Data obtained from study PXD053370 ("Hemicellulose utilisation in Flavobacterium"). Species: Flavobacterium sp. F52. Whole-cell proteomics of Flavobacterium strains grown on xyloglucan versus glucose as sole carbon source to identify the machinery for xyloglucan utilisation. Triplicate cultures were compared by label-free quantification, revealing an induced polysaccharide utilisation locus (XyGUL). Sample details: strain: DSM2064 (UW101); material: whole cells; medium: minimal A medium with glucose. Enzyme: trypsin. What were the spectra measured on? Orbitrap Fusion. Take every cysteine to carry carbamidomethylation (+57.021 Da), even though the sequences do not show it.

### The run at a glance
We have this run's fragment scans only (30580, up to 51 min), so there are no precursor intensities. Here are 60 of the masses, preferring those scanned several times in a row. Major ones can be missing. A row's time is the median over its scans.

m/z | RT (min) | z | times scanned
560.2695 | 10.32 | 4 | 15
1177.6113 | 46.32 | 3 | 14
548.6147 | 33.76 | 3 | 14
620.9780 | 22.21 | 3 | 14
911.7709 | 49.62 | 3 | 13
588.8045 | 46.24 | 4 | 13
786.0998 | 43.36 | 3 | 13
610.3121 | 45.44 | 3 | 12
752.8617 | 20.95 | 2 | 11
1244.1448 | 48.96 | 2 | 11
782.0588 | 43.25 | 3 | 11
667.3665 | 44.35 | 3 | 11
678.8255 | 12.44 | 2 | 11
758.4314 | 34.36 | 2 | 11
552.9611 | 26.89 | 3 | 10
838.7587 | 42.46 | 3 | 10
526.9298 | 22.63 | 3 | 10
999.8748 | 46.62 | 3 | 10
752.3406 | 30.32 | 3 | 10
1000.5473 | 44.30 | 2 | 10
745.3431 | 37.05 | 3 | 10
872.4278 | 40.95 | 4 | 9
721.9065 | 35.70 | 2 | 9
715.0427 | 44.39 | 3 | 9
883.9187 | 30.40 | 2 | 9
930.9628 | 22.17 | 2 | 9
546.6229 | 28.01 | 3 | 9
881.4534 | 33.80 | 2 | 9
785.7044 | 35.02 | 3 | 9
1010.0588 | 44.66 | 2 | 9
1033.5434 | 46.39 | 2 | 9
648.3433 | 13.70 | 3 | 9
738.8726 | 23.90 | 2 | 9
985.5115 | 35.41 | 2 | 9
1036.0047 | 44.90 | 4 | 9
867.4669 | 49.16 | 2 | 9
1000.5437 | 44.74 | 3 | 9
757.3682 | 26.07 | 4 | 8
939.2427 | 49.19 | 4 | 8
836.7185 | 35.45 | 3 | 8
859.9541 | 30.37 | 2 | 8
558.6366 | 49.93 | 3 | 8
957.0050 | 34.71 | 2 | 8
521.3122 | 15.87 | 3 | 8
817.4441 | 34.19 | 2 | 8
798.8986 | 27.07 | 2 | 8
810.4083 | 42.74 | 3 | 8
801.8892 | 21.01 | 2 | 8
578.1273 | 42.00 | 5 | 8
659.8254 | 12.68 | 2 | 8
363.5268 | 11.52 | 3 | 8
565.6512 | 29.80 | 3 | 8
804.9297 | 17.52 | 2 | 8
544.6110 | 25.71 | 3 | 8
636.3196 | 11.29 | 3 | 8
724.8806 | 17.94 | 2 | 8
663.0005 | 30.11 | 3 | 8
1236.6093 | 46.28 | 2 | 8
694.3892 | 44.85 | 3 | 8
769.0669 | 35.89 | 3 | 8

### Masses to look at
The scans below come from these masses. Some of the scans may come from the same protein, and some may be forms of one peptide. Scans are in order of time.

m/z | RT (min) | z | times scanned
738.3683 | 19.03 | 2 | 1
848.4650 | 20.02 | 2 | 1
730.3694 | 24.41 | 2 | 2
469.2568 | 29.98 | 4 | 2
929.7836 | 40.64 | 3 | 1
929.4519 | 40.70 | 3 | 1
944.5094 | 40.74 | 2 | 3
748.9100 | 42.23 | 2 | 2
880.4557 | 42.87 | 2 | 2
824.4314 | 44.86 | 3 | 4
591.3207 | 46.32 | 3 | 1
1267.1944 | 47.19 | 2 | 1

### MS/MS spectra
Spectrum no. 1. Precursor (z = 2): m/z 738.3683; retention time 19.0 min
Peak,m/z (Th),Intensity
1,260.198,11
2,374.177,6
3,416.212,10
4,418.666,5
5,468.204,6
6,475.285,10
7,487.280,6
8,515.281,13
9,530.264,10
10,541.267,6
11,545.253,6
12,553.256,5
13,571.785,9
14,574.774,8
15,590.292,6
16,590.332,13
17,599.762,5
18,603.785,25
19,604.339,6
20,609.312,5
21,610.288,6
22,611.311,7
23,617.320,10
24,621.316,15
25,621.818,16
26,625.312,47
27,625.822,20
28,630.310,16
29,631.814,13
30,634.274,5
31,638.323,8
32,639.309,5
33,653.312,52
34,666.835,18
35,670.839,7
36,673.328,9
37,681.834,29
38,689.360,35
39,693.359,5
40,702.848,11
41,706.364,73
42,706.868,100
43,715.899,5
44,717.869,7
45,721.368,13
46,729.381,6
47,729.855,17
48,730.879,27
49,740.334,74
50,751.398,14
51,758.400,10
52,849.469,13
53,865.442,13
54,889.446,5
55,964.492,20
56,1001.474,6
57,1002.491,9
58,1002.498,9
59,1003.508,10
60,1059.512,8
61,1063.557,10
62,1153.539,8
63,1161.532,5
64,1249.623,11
Peak assignments: 260.198 is y2; 475.285 is y4; 530.264 is y9++; 571.785 is y10-CH4SO++; 599.762 is b11-H2O++; 603.785 is y10++; 604.339 is y5; 621.316 is y11-CH4SO++; 621.818 is y11-CH4SO++ isotope; 653.312 is y11++; 702.848 is y12++; 706.364 is precursor-CH4SO++; 706.868 is precursor-CH4SO++ isotope; 729.855 is precursor-NH3++; 751.398 is y6; 865.442 is y7; 1002.498 is y8; 1003.508 is y8 isotope; 1059.512 is y9
Peptide candidates:
  AVVM[Oxidation]GHNFESQLK: 0.99
Source protein: UDP-N-acetylglucosamine 1-carboxyvinyltransferase (murA, A0ABY0M0L1, Flavobacterium anhuiense)

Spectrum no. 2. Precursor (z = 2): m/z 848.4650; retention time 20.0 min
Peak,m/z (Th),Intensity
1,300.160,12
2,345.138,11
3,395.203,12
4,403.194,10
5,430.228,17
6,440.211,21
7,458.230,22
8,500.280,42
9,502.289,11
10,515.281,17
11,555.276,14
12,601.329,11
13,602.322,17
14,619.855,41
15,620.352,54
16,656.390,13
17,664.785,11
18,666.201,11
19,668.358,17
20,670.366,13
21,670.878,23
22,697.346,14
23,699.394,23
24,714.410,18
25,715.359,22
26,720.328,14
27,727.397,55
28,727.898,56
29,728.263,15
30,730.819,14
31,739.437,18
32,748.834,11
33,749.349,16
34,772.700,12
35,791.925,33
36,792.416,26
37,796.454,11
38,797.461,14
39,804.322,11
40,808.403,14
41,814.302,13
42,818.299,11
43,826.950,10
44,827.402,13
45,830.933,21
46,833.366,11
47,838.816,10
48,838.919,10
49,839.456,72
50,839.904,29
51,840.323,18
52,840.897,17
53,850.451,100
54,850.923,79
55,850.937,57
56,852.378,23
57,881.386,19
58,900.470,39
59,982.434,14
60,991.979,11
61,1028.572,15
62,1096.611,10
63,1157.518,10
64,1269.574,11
Peak assignments: 300.160 is b3; 345.138 is int EGGT; 430.228 is a5; 440.211 is b5-H2O; 458.230 is b5; 500.280 is y5; 555.276 is b6; 601.329 is y6; 619.855 is y12++; 620.352 is y12++ isotope; 668.358 is b7; 714.410 is y7; 727.397 is y15++; 727.898 is y15++ isotope; 791.925 is y16++; 796.454 is b8; 839.456 is precursor-H2O++; 900.470 is y9; 1028.572 is y10
Peptide candidates:
  IEGGTPLKGEITPQGAK: 0.99
Source protein: UDP-N-acetylglucosamine 1-carboxyvinyltransferase (murA, A0ABY0M0L1, Flavobacterium anhuiense)

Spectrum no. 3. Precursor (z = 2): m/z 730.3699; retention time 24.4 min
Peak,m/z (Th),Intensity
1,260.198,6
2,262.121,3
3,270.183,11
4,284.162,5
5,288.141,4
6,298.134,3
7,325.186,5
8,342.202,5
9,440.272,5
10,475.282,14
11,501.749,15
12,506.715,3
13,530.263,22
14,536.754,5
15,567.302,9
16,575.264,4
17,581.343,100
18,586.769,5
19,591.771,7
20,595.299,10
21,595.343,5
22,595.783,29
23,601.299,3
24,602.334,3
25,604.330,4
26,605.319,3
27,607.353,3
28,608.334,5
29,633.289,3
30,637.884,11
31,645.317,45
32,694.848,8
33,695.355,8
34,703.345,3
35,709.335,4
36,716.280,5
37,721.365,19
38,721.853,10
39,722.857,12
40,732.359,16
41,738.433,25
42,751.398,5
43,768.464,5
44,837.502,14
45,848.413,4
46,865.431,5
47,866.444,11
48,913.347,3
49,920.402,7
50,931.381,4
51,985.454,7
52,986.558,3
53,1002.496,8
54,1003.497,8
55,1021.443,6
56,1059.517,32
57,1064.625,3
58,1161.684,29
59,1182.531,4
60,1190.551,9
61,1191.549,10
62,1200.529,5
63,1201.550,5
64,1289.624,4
Compared with scan 1, the neutral mass is about 16.00 Da lighter. Recurring here: that scan's y2, y4, y5, y6, y7, y8, y9 and y9++. Moved by the same mass, divided by the ion's charge: that scan's y10++ to 595.783, y11++ to 645.317, y12++ to 694.848.
Peak assignments: 260.198 is y2; 270.183 is b3; 475.282 is y4; 501.749 is y8++; 530.263 is y9++; 536.754 is b10++; 567.302 is a6; 586.769 is y10-H2O++; 591.771 is b11-H2O++; 595.299 is b6; 595.783 is y10++; 604.330 is y5; 645.317 is y11++; 694.848 is y12++; 695.355 is y12++ isotope; 709.335 is b7; 721.365 is precursor-H2O++; 721.853 is precursor-NH3++; 751.398 is y6; 848.413 is y7-NH3; 865.431 is y7; 985.454 is b9; 1002.496 is y8; 1003.497 is y8 isotope; 1059.517 is y9; 1182.531 is b11-H2O; 1190.551 is y10; 1191.549 is y10 isotope; 1200.529 is b11; 1289.624 is y11
Peptide candidates:
  AVVMGHNFESQLK: 0.99
Source protein: UDP-N-acetylglucosamine 1-carboxyvinyltransferase (murA, A0ABY0M0L1, Flavobacterium anhuiense)

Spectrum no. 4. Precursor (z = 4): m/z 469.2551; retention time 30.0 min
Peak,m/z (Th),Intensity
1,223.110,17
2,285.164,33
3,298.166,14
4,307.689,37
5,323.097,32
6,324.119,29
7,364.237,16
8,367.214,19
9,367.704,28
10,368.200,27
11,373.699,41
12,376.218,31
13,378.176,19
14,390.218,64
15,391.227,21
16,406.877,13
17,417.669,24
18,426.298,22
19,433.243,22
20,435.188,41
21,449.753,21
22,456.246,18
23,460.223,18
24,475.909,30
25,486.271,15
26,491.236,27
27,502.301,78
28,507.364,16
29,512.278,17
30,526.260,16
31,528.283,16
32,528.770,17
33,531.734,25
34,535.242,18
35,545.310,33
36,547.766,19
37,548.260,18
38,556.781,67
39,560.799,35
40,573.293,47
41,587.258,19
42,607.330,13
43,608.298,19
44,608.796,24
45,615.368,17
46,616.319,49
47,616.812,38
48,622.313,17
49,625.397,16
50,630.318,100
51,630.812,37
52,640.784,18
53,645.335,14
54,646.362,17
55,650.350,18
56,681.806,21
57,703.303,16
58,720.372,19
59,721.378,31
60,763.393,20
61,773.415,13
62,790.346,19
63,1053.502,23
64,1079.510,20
Peak assignments: 390.218 is b6++; 426.298 is b3; 486.271 is int RLDT; 502.301 is y5; 528.283 is b8++; 548.260 is b9-NH3++; 556.781 is b9++; 630.318 is b10++
Peptide candidates:
  RRLDTHFEGFINLGAK: 0.90
Source protein: UDP-N-acetylglucosamine 1-carboxyvinyltransferase (murA, A0ABY0M0L1, Flavobacterium anhuiense)

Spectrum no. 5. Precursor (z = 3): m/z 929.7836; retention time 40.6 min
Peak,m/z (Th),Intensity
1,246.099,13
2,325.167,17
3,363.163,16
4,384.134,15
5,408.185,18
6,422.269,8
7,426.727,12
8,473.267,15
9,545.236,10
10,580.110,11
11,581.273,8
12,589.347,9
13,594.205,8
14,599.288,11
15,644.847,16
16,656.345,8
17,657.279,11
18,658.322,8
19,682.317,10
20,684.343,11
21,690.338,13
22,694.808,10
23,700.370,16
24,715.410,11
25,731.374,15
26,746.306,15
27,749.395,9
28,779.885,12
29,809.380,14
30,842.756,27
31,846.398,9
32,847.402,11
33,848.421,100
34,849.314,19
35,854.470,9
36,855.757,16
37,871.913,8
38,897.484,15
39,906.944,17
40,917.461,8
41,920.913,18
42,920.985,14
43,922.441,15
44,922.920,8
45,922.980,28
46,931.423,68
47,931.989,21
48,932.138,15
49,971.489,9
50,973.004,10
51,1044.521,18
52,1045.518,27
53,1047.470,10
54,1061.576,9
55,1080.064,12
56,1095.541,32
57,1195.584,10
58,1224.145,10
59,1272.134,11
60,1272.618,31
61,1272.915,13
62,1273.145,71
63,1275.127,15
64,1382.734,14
Peak assignments: none made
Peptide candidates: no confident match

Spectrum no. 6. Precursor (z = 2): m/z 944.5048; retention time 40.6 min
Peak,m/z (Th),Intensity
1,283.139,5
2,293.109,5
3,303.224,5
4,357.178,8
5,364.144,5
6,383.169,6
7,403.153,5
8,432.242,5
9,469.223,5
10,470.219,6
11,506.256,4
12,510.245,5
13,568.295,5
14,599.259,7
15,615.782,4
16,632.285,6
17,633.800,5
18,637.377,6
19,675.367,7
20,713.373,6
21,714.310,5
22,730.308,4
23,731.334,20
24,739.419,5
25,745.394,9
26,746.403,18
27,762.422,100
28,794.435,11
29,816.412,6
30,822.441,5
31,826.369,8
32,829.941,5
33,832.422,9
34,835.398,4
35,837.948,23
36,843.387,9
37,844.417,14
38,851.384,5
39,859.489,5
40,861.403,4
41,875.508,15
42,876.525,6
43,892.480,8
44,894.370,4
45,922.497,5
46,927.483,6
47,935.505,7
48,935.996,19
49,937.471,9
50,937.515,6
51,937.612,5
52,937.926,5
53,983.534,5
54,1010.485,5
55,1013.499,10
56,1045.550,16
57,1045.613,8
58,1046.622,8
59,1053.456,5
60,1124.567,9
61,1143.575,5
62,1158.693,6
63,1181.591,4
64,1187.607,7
Peak assignments: 283.139 is b3-H2O; 357.178 is int ENL; 469.223 is b4-H2O; 730.308 is b6; 745.394 is y6-NH3; 762.422 is y6; 794.435 is y13++; 826.369 is b7-NH3; 837.948 is y14++; 843.387 is b7; 875.508 is y7; 935.505 is precursor-H2O++; 935.996 is precursor-NH3++; 1013.499 is b9; 1045.613 is y9; 1046.622 is y9 isotope; 1158.693 is y10
Peptide candidates:
  NVSWENLGLIPNTFRK: 0.90
Source protein: UDP-N-acetylglucosamine 1-carboxyvinyltransferase (murA, A0ABY0M0L1, Flavobacterium anhuiense)

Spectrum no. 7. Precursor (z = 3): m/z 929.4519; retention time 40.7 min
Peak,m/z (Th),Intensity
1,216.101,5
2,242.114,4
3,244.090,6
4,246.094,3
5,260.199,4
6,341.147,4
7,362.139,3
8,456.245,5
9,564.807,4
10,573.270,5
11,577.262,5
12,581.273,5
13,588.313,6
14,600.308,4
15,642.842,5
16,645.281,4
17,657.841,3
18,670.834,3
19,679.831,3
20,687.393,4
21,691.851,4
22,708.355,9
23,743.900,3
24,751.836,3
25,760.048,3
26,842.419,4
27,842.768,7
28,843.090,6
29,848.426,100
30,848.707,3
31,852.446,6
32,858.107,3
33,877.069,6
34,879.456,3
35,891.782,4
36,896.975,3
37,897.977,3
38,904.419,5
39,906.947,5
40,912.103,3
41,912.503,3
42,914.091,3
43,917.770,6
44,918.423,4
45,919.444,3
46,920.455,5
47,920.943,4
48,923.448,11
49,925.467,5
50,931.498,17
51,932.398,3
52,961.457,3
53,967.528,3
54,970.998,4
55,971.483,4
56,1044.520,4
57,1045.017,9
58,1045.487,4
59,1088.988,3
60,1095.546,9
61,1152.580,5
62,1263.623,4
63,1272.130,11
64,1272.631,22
Peak assignments: 216.101 is a2; 244.090 is b2; 341.147 is b3; 564.807 is y9++; 642.842 is y11++; 848.426 is y23+++; 852.446 is y7; 906.947 is y16++; 923.448 is precursor-H2O+++; 970.998 is y17++; 1044.520 is y18++; 1045.017 is y18++ isotope; 1045.487 is b10; 1263.623 is y23-NH3++; 1272.130 is y23++; 1272.631 is y23++ isotope
Peptide candidates:
  NEPGSITFQADEVNVGYLETEAFKK: 0.90
Source protein: UDP-N-acetylglucosamine 1-carboxyvinyltransferase (murA, A0ABY0M0L1, Flavobacterium anhuiense)

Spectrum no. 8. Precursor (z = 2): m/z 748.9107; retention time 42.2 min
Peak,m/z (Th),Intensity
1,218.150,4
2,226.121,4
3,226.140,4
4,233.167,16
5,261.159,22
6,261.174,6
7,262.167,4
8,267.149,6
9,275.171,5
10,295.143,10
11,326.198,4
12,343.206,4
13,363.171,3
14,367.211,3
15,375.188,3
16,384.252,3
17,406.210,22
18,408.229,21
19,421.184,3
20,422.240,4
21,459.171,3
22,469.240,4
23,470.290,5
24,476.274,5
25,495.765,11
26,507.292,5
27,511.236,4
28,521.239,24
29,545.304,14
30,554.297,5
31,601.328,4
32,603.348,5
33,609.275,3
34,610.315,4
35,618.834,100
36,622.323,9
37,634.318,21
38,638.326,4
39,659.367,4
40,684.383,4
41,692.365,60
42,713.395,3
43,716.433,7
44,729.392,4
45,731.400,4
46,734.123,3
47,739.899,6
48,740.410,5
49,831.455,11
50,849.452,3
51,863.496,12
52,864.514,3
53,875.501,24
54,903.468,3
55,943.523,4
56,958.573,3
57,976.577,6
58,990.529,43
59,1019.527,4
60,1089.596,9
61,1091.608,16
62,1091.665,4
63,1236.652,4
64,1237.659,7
Peak assignments: 218.150 is y2; 233.167 is a2; 261.159 is b2; 267.149 is int FF-CO; 275.171 is y3; 295.143 is int FF; 406.210 is y4; 408.229 is b3; 495.765 is y9++; 507.292 is b4; 521.239 is y5; 545.304 is y10++; 610.315 is y11-NH3++; 618.834 is y11++; 622.323 is b5; 634.318 is y6; 692.365 is y12++; 729.392 is y7-H2O; 739.899 is precursor-H2O++; 740.410 is precursor-NH3++; 863.496 is b7; 875.501 is y8; 958.573 is b8-H2O; 976.577 is b8; 990.529 is y9; 1089.596 is y10; 1091.608 is b9; 1236.652 is y11
Peptide candidates:
  LFFVDKLIDMGAK: 0.99
Source protein: UDP-N-acetylglucosamine 1-carboxyvinyltransferase (murA, A0ABY0M0L1, Flavobacterium anhuiense)

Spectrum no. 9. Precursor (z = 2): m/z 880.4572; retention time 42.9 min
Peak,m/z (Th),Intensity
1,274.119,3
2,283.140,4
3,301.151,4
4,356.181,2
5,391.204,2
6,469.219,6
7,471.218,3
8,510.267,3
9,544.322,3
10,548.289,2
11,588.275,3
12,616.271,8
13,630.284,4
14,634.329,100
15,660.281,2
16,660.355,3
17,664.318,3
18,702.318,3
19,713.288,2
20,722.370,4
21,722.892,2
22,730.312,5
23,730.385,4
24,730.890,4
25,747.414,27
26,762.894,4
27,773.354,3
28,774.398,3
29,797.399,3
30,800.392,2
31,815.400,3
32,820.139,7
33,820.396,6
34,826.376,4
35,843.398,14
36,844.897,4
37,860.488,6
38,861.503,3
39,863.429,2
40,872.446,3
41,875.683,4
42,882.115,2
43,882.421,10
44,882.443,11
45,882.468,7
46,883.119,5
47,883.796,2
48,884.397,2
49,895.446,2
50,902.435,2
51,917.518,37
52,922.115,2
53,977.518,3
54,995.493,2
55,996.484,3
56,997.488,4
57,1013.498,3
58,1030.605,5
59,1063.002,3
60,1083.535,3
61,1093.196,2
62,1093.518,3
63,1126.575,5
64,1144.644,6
Compared with scan 6, this peptide measures about 128.10 Da lighter. Recurring here: scan 6's b6, b7 and b9. Shifted by that mass, divided by the ion's charge: that scan's y6 to 634.329 (y5 here), y7 to 747.414 (y6 here), y9 to 917.518 (y8 here), y10 to 1030.605 (y9 here), y13++ to 730.385 (y12++ here).
Peak assignments: 274.119 is int SW; 283.140 is b3-H2O; 301.151 is b3; 469.219 is b4-H2O; 588.275 is a5; 616.271 is b5; 634.329 is y5; 702.318 is a6; 713.288 is b6-NH3; 730.312 is b6; 730.385 is y12++; 730.890 is y12++ isotope; 747.414 is y6; 815.400 is a7; 826.376 is b7-NH3; 843.398 is b7; 860.488 is y7; 917.518 is y8; 995.493 is b9-H2O; 996.484 is b9-NH3; 997.488 is b9-NH3 isotope; 1013.498 is b9; 1030.605 is y9; 1126.575 is b10; 1144.644 is y10
Peptide candidates:
  NVSWENLGLIPNTFR: 0.99
Source protein: UDP-N-acetylglucosamine 1-carboxyvinyltransferase (murA, A0ABY0M0L1, Flavobacterium anhuiense)

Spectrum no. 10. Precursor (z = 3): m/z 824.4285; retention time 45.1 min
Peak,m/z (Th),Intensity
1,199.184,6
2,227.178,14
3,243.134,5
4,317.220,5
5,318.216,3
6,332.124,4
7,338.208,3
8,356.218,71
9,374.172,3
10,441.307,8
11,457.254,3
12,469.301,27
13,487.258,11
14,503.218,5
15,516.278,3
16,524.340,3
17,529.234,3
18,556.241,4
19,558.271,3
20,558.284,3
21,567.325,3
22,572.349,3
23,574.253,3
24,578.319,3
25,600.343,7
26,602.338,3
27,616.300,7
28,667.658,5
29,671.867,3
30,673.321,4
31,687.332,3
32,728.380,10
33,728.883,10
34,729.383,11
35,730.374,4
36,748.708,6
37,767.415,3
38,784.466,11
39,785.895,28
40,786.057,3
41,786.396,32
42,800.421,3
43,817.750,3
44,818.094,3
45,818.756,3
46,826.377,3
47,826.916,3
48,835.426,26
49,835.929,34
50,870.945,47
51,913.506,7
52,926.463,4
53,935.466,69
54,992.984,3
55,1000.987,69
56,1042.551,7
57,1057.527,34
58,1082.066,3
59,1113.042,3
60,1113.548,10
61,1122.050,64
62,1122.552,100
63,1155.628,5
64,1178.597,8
Peak assignments: 227.178 is b2; 243.134 is int IE; 317.220 is y3; 332.124 is int MEA; 338.208 is b3-H2O; 356.218 is b3; 374.172 is int ELM; 441.307 is a4; 457.254 is y8++; 469.301 is b4; 487.258 is int IELM; 503.218 is int ELME; 567.325 is int PVRDV; 572.349 is a5; 578.319 is y10++; 600.343 is b5; 728.380 is y12++; 728.883 is y12++ isotope; 729.383 is b6; 784.466 is y7; 785.895 is y13++; 786.396 is y13++ isotope; 800.421 is b7; 817.750 is precursor-H2O+++; 826.916 is y14-NH3++; 835.426 is y14++; 835.929 is y14++ isotope; 870.945 is y15++; 913.506 is y8; 926.463 is y16-H2O++; 935.466 is y16++; 1000.987 is y17++; 1042.551 is y9; 1057.527 is y18++; 1113.042 is y19-H2O++; 1113.548 is y19-NH3++; 1122.050 is y19++; 1122.552 is y19++ isotope; 1155.628 is y10; 1178.597 is y20++
Peptide candidates:
  IIELMEAVDNWIEEPVRDVAK at M+2: 0.90
Source protein: Elongation factor Tu (tuf, A0A444W185, Flavobacterium anhuiense)

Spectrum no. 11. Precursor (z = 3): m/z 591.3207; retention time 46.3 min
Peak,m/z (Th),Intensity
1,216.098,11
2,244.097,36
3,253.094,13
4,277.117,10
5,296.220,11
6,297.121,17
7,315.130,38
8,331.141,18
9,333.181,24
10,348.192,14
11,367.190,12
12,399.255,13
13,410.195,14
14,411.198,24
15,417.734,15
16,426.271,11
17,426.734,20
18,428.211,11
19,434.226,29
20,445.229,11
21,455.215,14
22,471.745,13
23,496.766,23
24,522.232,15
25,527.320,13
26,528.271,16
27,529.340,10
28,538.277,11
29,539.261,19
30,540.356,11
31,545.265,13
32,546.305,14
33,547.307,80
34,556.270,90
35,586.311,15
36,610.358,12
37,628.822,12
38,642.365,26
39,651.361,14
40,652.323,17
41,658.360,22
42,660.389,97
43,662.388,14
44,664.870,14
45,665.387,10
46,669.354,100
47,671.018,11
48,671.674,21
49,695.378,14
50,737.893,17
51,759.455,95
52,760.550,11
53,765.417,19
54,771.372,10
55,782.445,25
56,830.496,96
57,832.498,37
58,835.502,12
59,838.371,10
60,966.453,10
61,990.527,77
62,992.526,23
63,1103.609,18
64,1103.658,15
Peak assignments: 216.098 is a2; 244.097 is b2; 297.121 is b3-H2O; 315.130 is b3; 331.141 is int CAV; 333.181 is y3; 410.195 is b4-H2O; 426.271 is int ALQI; 428.211 is b4; 434.226 is y4; 547.307 is y5; 556.270 is b5; 652.323 is b6-NH3; 660.389 is y6; 669.354 is b6; 759.455 is y7; 765.417 is b7-NH3; 782.445 is b7; 830.496 is y8; 990.527 is y9; 1103.609 is y10
Peptide candidates:
  NEALQILCAVLLTGEK: 0.99
Source protein: UDP-N-acetylglucosamine 1-carboxyvinyltransferase (murA, A0ABY0M0L1, Flavobacterium anhuiense)

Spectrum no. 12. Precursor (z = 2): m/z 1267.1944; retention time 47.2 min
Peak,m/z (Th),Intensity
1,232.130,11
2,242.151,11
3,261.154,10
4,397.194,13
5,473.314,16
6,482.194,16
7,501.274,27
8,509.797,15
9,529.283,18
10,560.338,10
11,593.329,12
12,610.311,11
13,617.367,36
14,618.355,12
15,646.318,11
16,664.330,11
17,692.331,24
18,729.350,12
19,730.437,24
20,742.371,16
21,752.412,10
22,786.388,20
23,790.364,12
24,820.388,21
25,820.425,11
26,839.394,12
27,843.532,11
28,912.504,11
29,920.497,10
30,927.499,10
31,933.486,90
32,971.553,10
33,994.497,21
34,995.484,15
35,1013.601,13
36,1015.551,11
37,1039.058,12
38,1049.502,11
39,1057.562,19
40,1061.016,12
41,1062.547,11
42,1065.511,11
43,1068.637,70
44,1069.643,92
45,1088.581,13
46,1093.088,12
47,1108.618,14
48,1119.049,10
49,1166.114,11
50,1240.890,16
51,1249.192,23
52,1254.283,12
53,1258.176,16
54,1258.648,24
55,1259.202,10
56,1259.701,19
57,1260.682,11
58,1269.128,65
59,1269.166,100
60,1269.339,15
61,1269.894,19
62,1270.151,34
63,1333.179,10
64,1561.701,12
Peak assignments: 261.154 is y2; 473.314 is y4; 560.338 is y5; 617.367 is y6; 646.318 is b7-H2O; 664.330 is b7; 730.437 is y7; 820.388 is b9-H2O; 843.532 is y8; 994.497 is b11; 1065.511 is b12; 1068.637 is y10; 1069.643 is y10 isotope; 1108.618 is y23++; 1258.176 is precursor-H2O++
Peptide candidates:
  FGLSSTASSGVASSLIPQILGSLVNK: 0.90

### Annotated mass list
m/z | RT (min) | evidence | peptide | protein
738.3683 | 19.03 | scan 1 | AVVM[Oxidation]GHNFESQLK | murA
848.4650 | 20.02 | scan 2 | IEGGTPLKGEITPQGAK | murA
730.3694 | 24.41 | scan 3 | AVVMGHNFESQLK | murA
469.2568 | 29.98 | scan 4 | RRLDTHFEGFINLGAK | murA
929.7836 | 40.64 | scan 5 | unknown | -
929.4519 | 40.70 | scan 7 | NEPGSITFQADEVNVGYLETEAFKK | murA
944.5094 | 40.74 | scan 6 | NVSWENLGLIPNTFRK | murA
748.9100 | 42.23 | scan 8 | LFFVDKLIDMGAK | murA
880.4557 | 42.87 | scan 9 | NVSWENLGLIPNTFR | murA
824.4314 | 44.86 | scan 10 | IIELMEAVDNWIEEPVRDVAK at M+2 | tuf
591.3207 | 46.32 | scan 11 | NEALQILCAVLLTGEK | murA
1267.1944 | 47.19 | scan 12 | FGLSSTASSGVASSLIPQILGSLVNK | -

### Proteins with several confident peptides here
- Scans 1, 2, 3, 4, 6, 7, 8, 9 and 11: 8 peptides of UDP-N-acetylglucosamine 1-carboxyvinyltransferase (murA, A0ABY0M0L1, Flavobacterium anhuiense). These scans cover residues 6-38, 67-91, 126-141, 262-277, 349-361 and 370-382 of its 437 residues.